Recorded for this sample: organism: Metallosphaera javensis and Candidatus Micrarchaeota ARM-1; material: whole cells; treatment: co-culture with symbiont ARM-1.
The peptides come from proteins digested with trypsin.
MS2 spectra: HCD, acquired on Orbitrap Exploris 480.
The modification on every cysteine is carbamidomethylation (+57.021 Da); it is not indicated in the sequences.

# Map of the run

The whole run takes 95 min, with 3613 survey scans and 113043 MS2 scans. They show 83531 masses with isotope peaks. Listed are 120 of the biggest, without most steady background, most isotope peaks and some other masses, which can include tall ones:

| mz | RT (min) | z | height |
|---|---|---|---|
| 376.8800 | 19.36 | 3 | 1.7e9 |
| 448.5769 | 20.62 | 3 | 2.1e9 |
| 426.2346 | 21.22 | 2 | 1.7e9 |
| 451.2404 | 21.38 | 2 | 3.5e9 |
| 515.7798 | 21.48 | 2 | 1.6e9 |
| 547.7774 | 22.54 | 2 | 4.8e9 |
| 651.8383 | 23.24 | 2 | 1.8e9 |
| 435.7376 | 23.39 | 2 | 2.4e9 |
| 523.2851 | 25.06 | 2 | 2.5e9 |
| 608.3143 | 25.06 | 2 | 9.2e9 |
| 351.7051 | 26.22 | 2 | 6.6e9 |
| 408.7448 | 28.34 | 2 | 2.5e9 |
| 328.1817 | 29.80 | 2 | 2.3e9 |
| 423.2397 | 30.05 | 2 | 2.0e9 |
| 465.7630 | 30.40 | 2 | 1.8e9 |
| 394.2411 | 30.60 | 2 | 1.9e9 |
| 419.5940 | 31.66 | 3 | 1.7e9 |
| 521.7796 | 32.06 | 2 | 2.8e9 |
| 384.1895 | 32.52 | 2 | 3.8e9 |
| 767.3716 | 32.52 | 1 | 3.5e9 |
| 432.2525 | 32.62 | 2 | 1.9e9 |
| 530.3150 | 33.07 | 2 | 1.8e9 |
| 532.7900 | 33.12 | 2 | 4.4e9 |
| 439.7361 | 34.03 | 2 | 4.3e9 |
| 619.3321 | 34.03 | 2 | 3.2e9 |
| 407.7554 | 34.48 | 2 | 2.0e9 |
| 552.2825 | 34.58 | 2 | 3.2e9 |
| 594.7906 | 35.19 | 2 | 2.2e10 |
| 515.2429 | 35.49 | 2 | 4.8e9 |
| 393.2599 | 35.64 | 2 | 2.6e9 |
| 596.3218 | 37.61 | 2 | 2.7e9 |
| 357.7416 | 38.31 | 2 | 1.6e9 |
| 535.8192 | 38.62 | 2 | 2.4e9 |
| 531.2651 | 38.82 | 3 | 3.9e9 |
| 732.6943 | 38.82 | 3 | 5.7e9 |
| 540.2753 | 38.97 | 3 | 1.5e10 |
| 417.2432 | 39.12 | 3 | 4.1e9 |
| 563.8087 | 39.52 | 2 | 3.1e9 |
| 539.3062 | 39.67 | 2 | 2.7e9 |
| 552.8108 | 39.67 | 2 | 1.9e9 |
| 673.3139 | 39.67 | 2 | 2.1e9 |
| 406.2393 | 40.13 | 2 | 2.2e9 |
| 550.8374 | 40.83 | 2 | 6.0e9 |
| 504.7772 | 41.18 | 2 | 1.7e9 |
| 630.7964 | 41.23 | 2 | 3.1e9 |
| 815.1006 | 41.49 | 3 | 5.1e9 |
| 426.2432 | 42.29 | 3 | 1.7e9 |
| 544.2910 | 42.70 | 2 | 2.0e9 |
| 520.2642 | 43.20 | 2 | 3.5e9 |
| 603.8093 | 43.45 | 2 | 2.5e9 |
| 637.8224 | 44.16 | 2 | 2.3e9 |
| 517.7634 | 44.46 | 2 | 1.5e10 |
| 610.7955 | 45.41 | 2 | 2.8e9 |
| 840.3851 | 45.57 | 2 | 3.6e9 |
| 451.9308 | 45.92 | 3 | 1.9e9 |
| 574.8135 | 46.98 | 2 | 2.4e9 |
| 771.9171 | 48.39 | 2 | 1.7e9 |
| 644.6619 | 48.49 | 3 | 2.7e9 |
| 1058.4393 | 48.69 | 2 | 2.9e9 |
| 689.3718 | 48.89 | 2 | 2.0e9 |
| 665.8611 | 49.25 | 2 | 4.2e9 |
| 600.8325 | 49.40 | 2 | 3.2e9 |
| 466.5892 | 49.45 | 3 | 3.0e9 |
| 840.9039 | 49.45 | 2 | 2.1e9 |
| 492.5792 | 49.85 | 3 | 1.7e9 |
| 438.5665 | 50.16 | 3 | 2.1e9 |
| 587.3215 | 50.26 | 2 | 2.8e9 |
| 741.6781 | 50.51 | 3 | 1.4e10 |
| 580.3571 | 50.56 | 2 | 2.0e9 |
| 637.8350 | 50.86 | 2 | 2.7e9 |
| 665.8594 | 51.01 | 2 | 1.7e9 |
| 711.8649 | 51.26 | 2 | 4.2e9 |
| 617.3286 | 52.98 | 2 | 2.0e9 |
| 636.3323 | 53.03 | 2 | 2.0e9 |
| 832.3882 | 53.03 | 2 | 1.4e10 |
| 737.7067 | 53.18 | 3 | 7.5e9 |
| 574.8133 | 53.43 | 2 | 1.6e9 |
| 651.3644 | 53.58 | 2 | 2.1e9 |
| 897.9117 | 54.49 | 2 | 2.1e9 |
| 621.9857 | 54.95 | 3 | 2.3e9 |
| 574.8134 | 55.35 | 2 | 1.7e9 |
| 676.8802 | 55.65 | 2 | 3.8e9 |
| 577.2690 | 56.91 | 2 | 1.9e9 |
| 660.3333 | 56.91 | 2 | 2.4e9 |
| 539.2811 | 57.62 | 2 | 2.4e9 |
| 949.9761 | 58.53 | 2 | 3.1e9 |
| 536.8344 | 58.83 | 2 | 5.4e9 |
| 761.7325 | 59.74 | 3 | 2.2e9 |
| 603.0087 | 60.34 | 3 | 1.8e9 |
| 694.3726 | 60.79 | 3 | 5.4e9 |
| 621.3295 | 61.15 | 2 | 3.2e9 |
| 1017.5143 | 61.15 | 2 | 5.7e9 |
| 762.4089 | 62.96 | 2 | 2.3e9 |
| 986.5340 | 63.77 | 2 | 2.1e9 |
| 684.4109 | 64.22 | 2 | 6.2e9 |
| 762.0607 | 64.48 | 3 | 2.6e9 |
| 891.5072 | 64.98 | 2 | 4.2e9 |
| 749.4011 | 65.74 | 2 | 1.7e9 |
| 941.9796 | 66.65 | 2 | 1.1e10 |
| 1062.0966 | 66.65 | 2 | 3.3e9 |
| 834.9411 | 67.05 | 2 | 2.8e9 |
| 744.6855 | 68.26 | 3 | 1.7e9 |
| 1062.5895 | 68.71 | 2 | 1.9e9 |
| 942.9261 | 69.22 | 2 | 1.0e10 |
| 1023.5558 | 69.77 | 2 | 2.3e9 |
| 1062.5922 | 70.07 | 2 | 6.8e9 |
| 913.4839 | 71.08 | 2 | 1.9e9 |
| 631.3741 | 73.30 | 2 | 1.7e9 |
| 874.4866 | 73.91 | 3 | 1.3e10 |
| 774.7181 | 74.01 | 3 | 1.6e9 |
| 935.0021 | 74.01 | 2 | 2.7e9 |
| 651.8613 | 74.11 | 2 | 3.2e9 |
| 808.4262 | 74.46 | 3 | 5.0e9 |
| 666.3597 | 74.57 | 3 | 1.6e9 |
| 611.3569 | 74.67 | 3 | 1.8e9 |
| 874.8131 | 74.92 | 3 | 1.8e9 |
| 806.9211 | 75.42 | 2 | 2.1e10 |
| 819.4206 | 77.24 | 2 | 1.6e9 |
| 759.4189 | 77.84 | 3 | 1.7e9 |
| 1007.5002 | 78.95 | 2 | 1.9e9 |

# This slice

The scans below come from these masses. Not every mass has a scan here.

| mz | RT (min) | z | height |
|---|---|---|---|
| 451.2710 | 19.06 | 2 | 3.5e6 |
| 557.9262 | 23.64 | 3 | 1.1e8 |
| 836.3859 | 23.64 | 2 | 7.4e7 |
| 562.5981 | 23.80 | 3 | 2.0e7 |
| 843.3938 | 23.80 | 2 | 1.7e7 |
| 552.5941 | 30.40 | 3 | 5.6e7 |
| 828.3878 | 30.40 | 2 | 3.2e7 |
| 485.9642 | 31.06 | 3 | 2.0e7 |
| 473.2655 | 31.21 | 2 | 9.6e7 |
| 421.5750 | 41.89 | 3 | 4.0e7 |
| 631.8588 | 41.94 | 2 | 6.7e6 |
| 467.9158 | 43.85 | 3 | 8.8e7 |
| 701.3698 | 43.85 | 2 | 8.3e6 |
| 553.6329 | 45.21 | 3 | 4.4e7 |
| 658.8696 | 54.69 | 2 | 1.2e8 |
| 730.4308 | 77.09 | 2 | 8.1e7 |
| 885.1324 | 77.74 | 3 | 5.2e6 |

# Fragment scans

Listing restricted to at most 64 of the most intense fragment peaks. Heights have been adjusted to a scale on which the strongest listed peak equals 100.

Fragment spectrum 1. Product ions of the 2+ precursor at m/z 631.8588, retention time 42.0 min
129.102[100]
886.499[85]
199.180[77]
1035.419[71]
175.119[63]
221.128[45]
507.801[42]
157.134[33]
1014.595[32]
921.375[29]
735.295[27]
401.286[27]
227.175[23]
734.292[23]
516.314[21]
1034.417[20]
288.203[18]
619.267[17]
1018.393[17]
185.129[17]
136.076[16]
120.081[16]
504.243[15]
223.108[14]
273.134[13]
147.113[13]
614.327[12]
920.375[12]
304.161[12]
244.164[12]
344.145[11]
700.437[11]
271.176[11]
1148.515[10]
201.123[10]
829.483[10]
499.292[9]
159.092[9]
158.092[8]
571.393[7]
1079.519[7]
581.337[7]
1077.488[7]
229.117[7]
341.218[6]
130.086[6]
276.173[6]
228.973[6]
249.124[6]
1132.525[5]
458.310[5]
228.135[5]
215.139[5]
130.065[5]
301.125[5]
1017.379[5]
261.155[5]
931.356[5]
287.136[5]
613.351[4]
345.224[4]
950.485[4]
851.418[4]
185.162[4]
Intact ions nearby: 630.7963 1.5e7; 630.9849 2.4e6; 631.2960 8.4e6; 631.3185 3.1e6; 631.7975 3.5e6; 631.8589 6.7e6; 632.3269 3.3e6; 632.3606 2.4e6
Candidates:
  TFKGEEILGLR (confidence 0.99)
What each peak is:
120.08,imm(F)
158.09,y1-NH3+
175.12,y1+
221.13,a2+
249.12,b2+
271.18,y2-NH3+
288.20,y2+
345.22,y3+
458.31,y4+
499.29,y9-NH3++
507.80,y9++
571.39,y5+
581.34,y10++
700.44,y6+
829.48,y7+
886.50,y8+
1014.60,y9+

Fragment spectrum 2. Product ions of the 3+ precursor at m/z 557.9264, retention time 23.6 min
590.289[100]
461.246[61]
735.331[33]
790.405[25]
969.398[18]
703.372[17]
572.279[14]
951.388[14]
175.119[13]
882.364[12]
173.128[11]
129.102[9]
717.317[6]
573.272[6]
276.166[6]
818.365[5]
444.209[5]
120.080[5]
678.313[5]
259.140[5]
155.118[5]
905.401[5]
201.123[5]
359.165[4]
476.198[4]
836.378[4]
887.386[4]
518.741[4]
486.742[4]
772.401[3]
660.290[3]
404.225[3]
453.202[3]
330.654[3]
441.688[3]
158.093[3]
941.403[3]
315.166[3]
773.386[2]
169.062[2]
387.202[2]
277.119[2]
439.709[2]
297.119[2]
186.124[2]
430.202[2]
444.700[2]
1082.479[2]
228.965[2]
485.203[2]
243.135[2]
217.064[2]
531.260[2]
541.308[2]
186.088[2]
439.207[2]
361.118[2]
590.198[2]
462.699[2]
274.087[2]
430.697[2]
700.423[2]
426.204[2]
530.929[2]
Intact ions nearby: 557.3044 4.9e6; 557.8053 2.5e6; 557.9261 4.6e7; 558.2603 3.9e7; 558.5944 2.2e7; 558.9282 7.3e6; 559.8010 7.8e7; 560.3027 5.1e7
Candidates:
  KGEFESGM[Oxidation]SLEGQTR (confidence 0.98)
What each peak is:
120.08,imm(F)
158.09,y1-NH3+
173.13,int(SL-CO)
175.12,y1+
186.09,int(GQ)
186.12,b2+
201.12,int(SL)
243.14,int(LE)
259.14,y2-NH3+
276.17,y2+
277.12,int(EF)
315.17,b3+
330.65,b6-H2O++
359.17,b7-H2O++
387.20,y3-NH3+
404.23,y3+
441.69,b8++
461.25,y4+
476.20,b9-H2O++
485.20,b9++
572.28,y5-H2O+
573.27,b5-H2O+
590.29,y5+
678.31,b6+
703.37,y6+
717.32,b7-H2O+
735.33,b7+
772.40,y7-H2O+
790.41,y7+
818.37,b8-CH4SO+
882.36,b8+
905.40,b9-CH4SO+
941.40,a9+
951.39,b9-H2O+
969.40,b9+
1082.48,b10+

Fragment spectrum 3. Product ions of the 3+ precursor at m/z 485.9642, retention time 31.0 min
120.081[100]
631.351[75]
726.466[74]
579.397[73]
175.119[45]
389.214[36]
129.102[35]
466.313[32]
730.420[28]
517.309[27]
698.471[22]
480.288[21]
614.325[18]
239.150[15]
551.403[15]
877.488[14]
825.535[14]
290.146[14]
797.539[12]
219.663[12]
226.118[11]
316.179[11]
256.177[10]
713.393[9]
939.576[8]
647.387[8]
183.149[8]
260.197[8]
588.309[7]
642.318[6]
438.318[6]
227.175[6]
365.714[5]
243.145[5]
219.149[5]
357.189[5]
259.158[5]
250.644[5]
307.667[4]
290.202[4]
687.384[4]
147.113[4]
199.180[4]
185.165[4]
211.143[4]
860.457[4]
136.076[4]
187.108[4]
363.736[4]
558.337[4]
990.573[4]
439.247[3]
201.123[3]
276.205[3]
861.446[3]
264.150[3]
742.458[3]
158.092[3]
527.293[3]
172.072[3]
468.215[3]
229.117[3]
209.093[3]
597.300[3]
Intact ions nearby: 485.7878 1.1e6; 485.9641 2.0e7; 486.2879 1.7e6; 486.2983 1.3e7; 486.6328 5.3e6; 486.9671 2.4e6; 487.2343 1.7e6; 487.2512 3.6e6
Candidates:
  VRPILFVNKVDR (confidence 0.99)
What each peak is:
120.08,b2-NH3++
158.09,y1-NH3+
175.12,y1+
183.15,int(PI-CO)
199.18,int(IL-CO)
211.14,int(PI)
227.18,int(IL)
239.15,b2-NH3+
243.15,int(NK)
250.64,y4-NH3++
256.18,b2+
259.16,y4++
290.15,y2+
290.20,b5++
307.67,y5-NH3++
316.18,y5++
363.74,b6++
365.71,y6++
389.21,y3+
438.32,a4+
439.25,y7++
466.31,b4+
480.29,parent-NH3+++
517.31,y4+
551.40,a5+
579.40,b5+
614.33,y5-NH3+
631.35,y5+
698.47,a6+
713.39,y6-NH3+
726.47,b6+
730.42,y6+
797.54,a7+
825.54,b7+
860.46,y7-NH3+
877.49,y7+
939.58,b8+
990.57,y8+

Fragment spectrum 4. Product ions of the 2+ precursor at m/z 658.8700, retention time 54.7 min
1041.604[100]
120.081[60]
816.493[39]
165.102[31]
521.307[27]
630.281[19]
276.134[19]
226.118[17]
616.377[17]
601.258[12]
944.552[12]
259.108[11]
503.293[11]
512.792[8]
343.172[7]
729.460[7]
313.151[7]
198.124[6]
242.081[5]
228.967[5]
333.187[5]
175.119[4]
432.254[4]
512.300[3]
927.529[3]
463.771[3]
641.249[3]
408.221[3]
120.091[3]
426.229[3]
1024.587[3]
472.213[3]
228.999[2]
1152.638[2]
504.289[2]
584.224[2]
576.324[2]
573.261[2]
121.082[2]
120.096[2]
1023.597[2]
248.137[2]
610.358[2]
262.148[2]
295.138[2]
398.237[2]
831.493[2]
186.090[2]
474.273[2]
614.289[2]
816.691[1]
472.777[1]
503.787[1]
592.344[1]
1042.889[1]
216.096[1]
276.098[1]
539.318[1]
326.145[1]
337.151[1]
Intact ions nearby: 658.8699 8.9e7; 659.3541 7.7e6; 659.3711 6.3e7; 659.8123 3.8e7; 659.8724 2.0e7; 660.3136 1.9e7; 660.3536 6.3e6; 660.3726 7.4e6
Candidates:
  FQPQSILAVASR (confidence 0.99)
What each peak is:
120.08,imm(F)
121.08,imm(F) iso1
175.12,y1+
198.12,int(QP-CO)
216.10,int(QS)
226.12,int(QP)
248.14,a2+
259.11,b2-NH3+
262.15,y2+
276.13,b2+
295.14,int(PQS-H2O)
313.15,int(PQS)
333.19,y3+
432.25,y4+
463.77,y9-H2O++
472.78,y9++
503.29,y5+
512.30,y10-H2O++
512.79,y10-NH3++
521.31,y10++
539.32,int(PQSIL)
576.32,y11-H2O++
610.36,int(PQSILA)
616.38,y6+
729.46,y7+
816.49,y8+
927.53,y9-NH3+
944.55,y9+
1023.60,y10-H2O+
1041.60,y10+
1152.64,y11-NH3+

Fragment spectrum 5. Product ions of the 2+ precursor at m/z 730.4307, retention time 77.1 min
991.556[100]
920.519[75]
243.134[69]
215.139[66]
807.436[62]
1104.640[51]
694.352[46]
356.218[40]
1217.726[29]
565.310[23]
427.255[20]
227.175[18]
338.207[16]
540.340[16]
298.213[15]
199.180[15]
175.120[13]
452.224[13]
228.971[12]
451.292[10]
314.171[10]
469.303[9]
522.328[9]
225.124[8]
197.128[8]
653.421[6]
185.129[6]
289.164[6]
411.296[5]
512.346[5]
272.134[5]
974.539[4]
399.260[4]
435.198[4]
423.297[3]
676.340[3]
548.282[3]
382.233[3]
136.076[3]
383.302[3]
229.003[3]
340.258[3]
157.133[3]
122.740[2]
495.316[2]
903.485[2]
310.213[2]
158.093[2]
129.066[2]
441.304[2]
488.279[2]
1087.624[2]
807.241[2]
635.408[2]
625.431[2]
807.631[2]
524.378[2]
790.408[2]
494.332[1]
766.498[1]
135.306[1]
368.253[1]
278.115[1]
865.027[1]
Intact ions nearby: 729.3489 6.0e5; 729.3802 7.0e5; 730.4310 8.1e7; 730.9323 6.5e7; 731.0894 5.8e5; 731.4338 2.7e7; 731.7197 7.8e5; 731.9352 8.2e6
Candidates:
  EILLALIELYNR (confidence 0.99)
What each peak is:
136.08,imm(Y)
157.13,int(LA-CO)
158.09,y1-NH3+
175.12,y1+
185.13,int(LA)
199.18,int(IL-CO)
215.14,a2+
225.12,b2-H2O+
227.18,int(IL)
243.13,b2+
272.13,y2-NH3+
278.12,int(YN)
289.16,y2+
298.21,int(LLA)
338.21,b3-H2O+
340.26,int(ILL)
356.22,b3+
411.30,int(ILLA)
427.26,int(ALIE)
435.20,y3-NH3+
441.30,a4+
451.29,b4-H2O+
452.22,y3+
469.30,b4+
512.35,a5+
522.33,b5-H2O+
540.34,b5+
548.28,y4-NH3+
565.31,y4+
625.43,a6+
635.41,b6-H2O+
653.42,b6+
676.34,y5-H2O+
694.35,y5+
790.41,y6-NH3+
807.44,y6+
903.49,y7-NH3+
920.52,y7+
974.54,y8-NH3+
991.56,y8+
1087.62,y9-NH3+
1104.64,y9+
1217.73,y10+

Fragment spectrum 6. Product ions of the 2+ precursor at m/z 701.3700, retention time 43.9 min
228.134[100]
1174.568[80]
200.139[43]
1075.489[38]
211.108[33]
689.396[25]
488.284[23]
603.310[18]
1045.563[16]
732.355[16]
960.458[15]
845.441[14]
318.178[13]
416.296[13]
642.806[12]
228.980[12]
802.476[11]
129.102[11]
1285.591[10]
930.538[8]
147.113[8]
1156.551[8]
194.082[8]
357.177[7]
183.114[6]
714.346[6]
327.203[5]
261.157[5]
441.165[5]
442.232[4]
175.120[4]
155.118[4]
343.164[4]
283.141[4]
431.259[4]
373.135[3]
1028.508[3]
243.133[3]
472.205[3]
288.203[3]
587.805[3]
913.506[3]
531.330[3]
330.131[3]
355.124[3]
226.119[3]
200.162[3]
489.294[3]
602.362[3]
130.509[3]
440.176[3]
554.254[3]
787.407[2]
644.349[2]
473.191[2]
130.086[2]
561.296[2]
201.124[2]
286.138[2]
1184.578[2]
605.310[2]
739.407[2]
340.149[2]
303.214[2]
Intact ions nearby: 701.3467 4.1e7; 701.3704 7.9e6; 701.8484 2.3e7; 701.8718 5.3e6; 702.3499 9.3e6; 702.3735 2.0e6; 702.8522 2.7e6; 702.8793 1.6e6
Candidates:
  NLEDQISADLRK (confidence 0.99)
What each peak is:
129.10,y1-H2O+
130.09,y1-NH3+
147.11,y1+
183.11,int(IS-H2O)
200.14,a2+
201.12,int(IS)
211.11,b2-NH3+
228.13,b2+
243.13,int(LE)
303.21,y2+
340.15,b3-NH3+
355.12,int(EDQ-H2O)
357.18,b3+
373.14,int(EDQ)
416.30,y3+
472.21,b4+
531.33,y4+
587.81,y10++
602.36,y5+
644.35,y11++
689.40,y6+
802.48,y7+
913.51,y8-NH3+
930.54,y8+
1045.56,y9+

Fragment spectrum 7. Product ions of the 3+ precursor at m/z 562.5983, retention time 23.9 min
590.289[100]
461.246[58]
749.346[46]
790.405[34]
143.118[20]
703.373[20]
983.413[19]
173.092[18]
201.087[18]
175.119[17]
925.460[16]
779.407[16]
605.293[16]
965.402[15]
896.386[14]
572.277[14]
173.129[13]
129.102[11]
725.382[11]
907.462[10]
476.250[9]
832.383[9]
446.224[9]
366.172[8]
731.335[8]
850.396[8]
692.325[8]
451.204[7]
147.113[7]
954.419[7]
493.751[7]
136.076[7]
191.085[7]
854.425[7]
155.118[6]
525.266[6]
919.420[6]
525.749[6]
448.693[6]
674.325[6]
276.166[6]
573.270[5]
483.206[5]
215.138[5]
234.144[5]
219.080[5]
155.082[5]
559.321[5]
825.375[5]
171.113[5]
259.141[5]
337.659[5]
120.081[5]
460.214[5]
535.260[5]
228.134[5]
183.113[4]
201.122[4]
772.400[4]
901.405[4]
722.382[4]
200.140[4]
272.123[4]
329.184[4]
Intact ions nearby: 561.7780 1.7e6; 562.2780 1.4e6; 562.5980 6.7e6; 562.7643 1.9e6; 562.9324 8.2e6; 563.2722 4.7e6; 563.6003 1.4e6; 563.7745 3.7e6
Relative to scan 2, the neutral mass is about 14.02 Da heavier. Recurring here: scan 2's y1+, y2+, y4+, y5+, y6+ and y7+. Shifted by that mass: scan 2's b2+ to 200.14, b3+ to 329.18, b6+ to 692.33, b7+ to 749.35, b8+ to 896.39.
Candidates:
  K[Methyl]GEFESGM[Oxidation]SLEGQTR (confidence 0.85)
  none of these (confidence 0.15)
What each peak is:
120.08,imm(F)
173.13,int(SL-CO)
175.12,y1+
183.11,b2-NH3+
200.14,b2+
201.12,int(SL)
259.14,y2-NH3+
276.17,y2+
329.18,b3+
337.66,b6-H2O++
366.17,b7-H2O++
448.69,b8++
460.21,y8-H2O++
461.25,y4+
476.25,b4+
483.21,b9-H2O++
572.28,y5-H2O+
590.29,y5+
605.29,b5+
692.33,b6+
703.37,y6+
731.34,b7-H2O+
749.35,b7+
772.40,y7-H2O+
790.41,y7+
832.38,b8-CH4SO+
896.39,b8+
919.42,b9-CH4SO+
965.40,b9-H2O+
983.41,b9+

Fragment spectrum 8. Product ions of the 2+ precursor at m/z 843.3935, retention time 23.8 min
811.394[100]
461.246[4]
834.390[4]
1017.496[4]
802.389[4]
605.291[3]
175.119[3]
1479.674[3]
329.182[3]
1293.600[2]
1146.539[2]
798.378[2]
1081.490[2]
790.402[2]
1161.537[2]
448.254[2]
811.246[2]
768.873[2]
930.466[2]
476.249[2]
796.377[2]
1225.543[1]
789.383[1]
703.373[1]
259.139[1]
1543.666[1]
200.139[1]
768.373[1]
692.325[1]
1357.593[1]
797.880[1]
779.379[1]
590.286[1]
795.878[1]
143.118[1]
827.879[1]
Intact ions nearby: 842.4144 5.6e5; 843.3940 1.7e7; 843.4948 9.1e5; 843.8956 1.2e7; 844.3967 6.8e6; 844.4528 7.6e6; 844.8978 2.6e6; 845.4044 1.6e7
Same neutral mass as scan 7, at another charge and at about the same time. Shared peaks include that scan's b4+, b5+, b6+, y1+, y4+, y5+, y6+ and y7+.
Candidates:
  K[Methyl]GEFESGM[Oxidation]SLEGQTR (confidence 0.90)
What each peak is:
175.12,y1+
200.14,b2+
259.14,y2-NH3+
329.18,b3+
448.25,a4+
461.25,y4+
476.25,b4+
590.29,y5+
605.29,b5+
692.33,b6+
703.37,y6+
790.40,y7+
811.39,parent-CH4SO++
834.39,parent-H2O++
930.47,y9-CH4SO+
1017.50,y10-CH4SO+
1081.49,y10+
1146.54,y11-CH4SO+
1161.54,b11-CH4SO+
1225.54,b11+
1293.60,y12-CH4SO+
1357.59,y12+
1479.67,y14-CH4SO+
1543.67,y14+

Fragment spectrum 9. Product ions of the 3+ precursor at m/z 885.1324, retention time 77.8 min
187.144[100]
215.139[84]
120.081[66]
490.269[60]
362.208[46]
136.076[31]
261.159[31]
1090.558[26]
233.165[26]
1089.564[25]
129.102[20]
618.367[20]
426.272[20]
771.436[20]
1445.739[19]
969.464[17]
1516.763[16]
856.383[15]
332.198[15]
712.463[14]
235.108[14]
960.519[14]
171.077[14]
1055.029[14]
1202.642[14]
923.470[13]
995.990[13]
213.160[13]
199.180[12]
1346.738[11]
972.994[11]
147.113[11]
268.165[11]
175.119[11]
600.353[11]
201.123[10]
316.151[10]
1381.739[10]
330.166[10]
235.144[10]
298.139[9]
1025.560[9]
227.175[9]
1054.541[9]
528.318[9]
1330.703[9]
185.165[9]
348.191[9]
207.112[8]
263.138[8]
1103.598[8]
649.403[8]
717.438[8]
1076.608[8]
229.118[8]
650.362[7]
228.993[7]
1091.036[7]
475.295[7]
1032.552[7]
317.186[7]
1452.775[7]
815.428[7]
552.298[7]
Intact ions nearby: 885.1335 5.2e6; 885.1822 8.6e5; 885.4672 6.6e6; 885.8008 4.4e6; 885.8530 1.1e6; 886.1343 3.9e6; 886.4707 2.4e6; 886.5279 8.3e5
Candidates:
  TLFLAYVTDLADQIENEVKPM[Oxidation]VK (confidence 0.99)
What each peak is:
120.08,imm(F)
129.10,y1-H2O+
136.08,imm(Y)
147.11,y1+
187.14,a2+
201.12,int(VT)
207.11,int(AY-CO)
215.14,b2+
229.12,int(DL)
233.17,int(LF-CO)
235.11,int(AY)
235.14,int(YV-CO)
261.16,int(LF)
263.14,int(YV)
298.14,int(VTD-H2O)
316.15,int(VTD)
330.17,int(TDL)
332.20,int(FLA)
348.19,int(LAY)
362.21,b3+
426.27,y4-CH4SO+
475.30,b4+
490.27,y4+
528.32,b5-H2O+
618.37,y5+
717.44,y6+
815.43,y14++
923.47,y16++
960.52,y8+
972.99,y17++
1025.56,y9-CH4SO+
1054.54,y18++
1089.56,y9+
1090.56,y9+ iso1
1202.64,y10+
1330.70,y11+
1381.74,y12-CH4SO+
1445.74,y12+
1452.78,y13-CH4SO+
1516.76,y13+

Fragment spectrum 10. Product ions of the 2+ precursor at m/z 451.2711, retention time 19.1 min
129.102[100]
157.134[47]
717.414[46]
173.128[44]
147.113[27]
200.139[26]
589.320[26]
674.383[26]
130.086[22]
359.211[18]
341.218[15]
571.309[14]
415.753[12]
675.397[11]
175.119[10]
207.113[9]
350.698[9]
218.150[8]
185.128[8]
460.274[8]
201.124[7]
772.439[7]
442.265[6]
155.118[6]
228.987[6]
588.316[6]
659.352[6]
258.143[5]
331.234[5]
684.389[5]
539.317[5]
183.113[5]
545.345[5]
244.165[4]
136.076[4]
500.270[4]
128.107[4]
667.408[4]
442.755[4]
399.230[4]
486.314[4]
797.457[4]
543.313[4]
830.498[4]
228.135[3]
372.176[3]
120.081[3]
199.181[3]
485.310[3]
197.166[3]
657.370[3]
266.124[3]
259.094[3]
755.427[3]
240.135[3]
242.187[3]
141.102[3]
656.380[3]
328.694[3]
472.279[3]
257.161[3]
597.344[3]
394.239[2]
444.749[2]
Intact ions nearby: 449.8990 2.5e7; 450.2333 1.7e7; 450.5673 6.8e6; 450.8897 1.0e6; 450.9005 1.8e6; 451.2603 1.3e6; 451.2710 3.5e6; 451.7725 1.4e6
Candidates:
  KAEEIALK (confidence 0.70)
  AKEEIALK (confidence 0.10)
  none of these (confidence 0.20)
What each peak is (top candidate):
129.10,y1-H2O+
130.09,y1-NH3+
147.11,y1+
183.11,b2-NH3+
200.14,b2+
242.19,y2-H2O+
331.23,y3+
442.27,parent-H2O++
442.76,parent-NH3++
543.31,a5+
571.31,b5+
684.39,y6-H2O+
755.43,b7+

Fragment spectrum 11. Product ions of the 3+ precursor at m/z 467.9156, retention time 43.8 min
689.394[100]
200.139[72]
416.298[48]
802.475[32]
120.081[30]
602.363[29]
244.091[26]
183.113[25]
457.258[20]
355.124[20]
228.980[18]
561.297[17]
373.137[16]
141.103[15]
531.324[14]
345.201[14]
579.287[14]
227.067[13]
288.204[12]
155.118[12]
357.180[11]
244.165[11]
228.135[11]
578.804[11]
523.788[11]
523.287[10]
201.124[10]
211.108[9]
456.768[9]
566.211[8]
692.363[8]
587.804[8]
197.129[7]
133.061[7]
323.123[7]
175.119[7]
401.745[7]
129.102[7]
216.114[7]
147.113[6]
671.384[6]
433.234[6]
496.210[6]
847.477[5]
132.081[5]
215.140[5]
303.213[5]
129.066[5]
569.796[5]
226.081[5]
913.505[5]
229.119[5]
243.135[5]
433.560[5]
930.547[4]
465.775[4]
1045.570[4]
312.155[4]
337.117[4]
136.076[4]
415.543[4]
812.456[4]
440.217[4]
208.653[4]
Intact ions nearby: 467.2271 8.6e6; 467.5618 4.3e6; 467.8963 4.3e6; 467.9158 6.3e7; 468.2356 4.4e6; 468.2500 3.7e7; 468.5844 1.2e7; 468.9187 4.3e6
The same neutral mass as scan 6, at another charge and at about the same time. The peaks in common include that scan's y3+, y4+, y5+, y6+, y7+, y8+, y9+ and y10++.
Candidates:
  NLEDQISADLRK (confidence 0.99)
What each peak is:
129.10,y1-H2O+
147.11,y1+
183.11,int(IS-H2O)
200.14,a2+
201.12,int(IS)
208.65,y3++
211.11,b2-NH3+
215.14,int(LE-CO)
228.14,b2+
229.12,int(DL)
243.14,int(LE)
244.09,int(DQ)
303.21,y2+
345.20,y6++
355.12,int(EDQ-H2O)
357.18,b3+
373.14,int(EDQ)
401.75,y7++
416.30,y3+
456.77,y8-H2O++
457.26,y8-NH3++
465.78,y8++
523.29,y9++
523.79,y9++ iso1
531.32,y4+
578.80,y10-H2O++
579.29,y10-NH3++
587.80,y10++
602.36,y5+
671.38,y6-H2O+
689.39,y6+
802.48,y7+
913.51,y8-NH3+
930.55,y8+
1045.57,y9+

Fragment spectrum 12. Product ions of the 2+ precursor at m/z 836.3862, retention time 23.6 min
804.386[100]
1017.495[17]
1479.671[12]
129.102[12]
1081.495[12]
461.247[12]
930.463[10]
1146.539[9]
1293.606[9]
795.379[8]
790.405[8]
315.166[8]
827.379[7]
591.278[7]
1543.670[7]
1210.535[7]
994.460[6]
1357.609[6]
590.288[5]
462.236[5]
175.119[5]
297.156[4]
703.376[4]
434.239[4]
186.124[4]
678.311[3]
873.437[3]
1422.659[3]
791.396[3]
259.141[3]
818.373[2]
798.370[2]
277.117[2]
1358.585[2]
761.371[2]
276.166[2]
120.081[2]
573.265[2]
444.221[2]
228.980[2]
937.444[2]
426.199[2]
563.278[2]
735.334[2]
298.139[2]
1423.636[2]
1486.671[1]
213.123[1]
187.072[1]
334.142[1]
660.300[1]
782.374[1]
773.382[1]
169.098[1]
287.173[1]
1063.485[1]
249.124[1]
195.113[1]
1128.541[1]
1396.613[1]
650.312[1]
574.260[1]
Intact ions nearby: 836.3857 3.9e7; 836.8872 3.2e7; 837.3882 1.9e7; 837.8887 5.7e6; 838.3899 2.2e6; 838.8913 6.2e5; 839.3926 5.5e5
Same neutral mass as scan 2, at another charge and at about the same time. Recurring here: that scan's b6+, b7+, y1+, y2+, y4+, y5+, y6+ and y7+.
Candidates:
  KGEFESGM[Oxidation]SLEGQTR (confidence 0.99)
What each peak is:
120.08,imm(F)
169.10,b2-NH3+
175.12,y1+
186.12,b2+
187.07,int(GE)
249.12,int(EF-CO)
259.14,y2-NH3+
276.17,y2+
277.12,int(EF)
287.17,a3+
297.16,b3-H2O+
298.14,b3-NH3+
315.17,b3+
334.14,int(GEF)
434.24,a4+
444.22,b4-H2O+
461.25,y4+
462.24,b4+
573.27,b5-H2O+
590.29,y5+
591.28,b5+
650.31,a6+
660.30,b6-H2O+
678.31,b6+
703.38,y6+
735.33,b7+
773.38,y7-NH3+
790.41,y7+
804.39,parent-CH4SO++
818.37,b8-CH4SO+
827.38,parent-H2O++
873.44,y8-CH4SO+
930.46,y9-CH4SO+
937.44,y8+
994.46,y9+
1017.50,y10-CH4SO+
1063.49,y10-H2O+
1081.50,y10+
1146.54,y11-CH4SO+
1210.54,y11+
1293.61,y12-CH4SO+
1357.61,y12+
1396.61,b13+
1422.66,y13-CH4SO+
1479.67,y14-CH4SO+
1543.67,y14+

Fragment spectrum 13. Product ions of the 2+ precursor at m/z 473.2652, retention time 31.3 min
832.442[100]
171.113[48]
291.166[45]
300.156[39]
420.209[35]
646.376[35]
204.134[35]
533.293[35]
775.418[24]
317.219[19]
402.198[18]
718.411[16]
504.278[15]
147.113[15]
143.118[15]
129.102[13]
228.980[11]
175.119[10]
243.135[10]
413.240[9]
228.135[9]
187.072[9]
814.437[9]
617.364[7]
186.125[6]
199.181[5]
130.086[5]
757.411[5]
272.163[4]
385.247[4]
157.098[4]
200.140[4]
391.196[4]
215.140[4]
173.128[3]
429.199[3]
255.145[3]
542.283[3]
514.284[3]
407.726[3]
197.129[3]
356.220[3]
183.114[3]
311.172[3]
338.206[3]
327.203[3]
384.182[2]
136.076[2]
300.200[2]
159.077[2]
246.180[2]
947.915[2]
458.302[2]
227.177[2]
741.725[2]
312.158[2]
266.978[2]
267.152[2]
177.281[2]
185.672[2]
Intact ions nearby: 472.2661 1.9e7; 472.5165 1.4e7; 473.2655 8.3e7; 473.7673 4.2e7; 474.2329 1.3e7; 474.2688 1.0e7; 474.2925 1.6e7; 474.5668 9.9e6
Candidates:
  LGELIESGK (confidence 0.99)
What each peak is:
129.10,y1-H2O+
130.09,y1-NH3+
143.12,a2+
147.11,y1+
159.08,int(GE-CO)
171.11,b2+
186.13,y2-H2O+
187.07,int(GE)
199.18,int(LI-CO)
204.13,y2+
215.14,int(EL-CO)
227.18,int(LI)
243.14,int(EL)
267.15,y5++
272.16,a3+
291.17,y3+
300.16,b3+
338.21,int(ELI-H2O)
356.22,int(ELI)
385.25,a4+
402.20,y4-H2O+
413.24,b4+
420.21,y4+
533.29,y5+
646.38,y6+
757.41,y7-H2O+
775.42,y7+
814.44,y8-H2O+
832.44,y8+

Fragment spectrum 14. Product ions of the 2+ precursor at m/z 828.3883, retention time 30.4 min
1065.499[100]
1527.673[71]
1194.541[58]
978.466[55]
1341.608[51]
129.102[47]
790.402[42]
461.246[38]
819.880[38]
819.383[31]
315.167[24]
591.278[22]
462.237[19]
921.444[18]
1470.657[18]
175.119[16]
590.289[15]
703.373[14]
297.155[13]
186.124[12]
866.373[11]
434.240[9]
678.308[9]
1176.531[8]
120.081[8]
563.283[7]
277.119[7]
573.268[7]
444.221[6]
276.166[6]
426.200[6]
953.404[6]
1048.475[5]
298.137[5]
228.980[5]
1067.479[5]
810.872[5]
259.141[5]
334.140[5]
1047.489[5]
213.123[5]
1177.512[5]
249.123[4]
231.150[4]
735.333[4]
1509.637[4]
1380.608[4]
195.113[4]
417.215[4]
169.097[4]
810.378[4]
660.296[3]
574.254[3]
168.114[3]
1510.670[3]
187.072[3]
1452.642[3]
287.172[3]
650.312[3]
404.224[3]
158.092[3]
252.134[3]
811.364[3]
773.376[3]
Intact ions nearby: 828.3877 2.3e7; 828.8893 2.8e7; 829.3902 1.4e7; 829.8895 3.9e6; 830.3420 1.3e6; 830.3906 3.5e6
Relative to scan 2, the neutral mass is about 16.00 Da lighter. The peaks in common include scan 2's b7+, y1+, y2+, y3+, y4+, y5+, y6+ and y7+. Moved by the same mass: that scan's b8+ to 866.37, b9+ to 953.40.
Candidates:
  KGEFESGMSLEGQTR (confidence 0.99)
What each peak is:
120.08,imm(F)
158.09,y1-NH3+
168.11,b2-H2O+
169.10,b2-NH3+
175.12,y1+
186.12,b2+
187.07,int(GE)
249.12,int(EF-CO)
259.14,y2-NH3+
276.17,y2+
277.12,int(EF)
287.17,a3+
297.16,b3-H2O+
298.14,b3-NH3+
315.17,b3+
334.14,int(GEF)
404.22,y3+
434.24,a4+
444.22,b4-H2O+
461.25,y4+
462.24,b4+
563.28,a5+
573.27,b5-H2O+
574.25,b5-NH3+
590.29,y5+
591.28,b5+
650.31,a6+
660.30,b6-H2O+
678.31,b6+
703.37,y6+
735.33,b7+
773.38,y7-NH3+
790.40,y7+
819.38,parent-H2O++
819.88,parent-NH3++
866.37,b8+
921.44,y8+
953.40,b9+
978.47,y9+
1047.49,y10-H2O+
1048.48,b10-H2O+
1065.50,y10+
1176.53,y11-H2O+
1177.51,b11-H2O+
1194.54,y11+
1341.61,y12+
1380.61,b13+
1452.64,y13-H2O+
1470.66,y13+
1527.67,y14+

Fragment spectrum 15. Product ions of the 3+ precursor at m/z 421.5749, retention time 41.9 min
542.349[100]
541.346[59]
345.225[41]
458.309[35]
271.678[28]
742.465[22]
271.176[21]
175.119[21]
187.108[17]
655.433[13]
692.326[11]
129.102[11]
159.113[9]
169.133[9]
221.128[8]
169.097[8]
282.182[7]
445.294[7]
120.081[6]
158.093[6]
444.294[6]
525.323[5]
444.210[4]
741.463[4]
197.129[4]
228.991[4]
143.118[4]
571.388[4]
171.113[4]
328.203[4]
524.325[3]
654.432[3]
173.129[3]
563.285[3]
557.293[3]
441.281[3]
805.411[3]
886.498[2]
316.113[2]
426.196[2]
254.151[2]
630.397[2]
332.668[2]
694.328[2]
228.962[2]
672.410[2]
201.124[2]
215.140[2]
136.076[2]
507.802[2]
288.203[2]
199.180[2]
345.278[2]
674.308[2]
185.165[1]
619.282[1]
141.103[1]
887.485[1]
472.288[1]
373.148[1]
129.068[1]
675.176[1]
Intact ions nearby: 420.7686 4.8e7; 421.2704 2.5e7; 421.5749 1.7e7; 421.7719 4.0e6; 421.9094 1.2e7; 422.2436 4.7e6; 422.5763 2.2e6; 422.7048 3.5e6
Same neutral mass as scan 1, at another charge and at about the same time. Shared peaks include scan 1's y1+, y2+, y3+, y4+, y5+, y8+ and y9++.
Candidates:
  TFKGEEILGLR (confidence 0.99)
What each peak is:
120.08,imm(F)
158.09,y1-NH3+
175.12,y1+
221.13,a2+
271.18,y2-NH3+
288.20,y2+
316.11,int(GEE)
345.23,y3+
441.28,y4-NH3+
444.21,int(KGEE)
458.31,y4+
507.80,y9++
563.29,b5+
571.39,y5+
692.33,b6+
805.41,b7+
886.50,y8+

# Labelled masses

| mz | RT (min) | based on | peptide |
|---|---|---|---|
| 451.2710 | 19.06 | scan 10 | KAEEIALK (uncertain) |
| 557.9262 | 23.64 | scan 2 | KGEFESGM[Oxidation]SLEGQTR |
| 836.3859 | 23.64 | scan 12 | KGEFESGM[Oxidation]SLEGQTR |
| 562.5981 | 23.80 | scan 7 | K[Methyl]GEFESGM[Oxidation]SLEGQTR |
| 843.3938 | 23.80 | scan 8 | K[Methyl]GEFESGM[Oxidation]SLEGQTR |
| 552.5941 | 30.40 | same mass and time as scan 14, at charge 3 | KGEFESGMSLEGQTR |
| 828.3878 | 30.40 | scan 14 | KGEFESGMSLEGQTR |
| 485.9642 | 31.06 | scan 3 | VRPILFVNKVDR |
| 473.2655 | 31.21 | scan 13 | LGELIESGK |
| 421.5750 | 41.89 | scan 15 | TFKGEEILGLR |
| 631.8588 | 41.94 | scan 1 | TFKGEEILGLR |
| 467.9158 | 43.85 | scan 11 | NLEDQISADLRK |
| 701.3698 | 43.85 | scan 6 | NLEDQISADLRK |
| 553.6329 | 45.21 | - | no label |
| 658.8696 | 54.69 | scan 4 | FQPQSILAVASR |
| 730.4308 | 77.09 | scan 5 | EILLALIELYNR |
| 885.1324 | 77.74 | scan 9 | TLFLAYVTDLADQIENEVKPM[Oxidation]VK |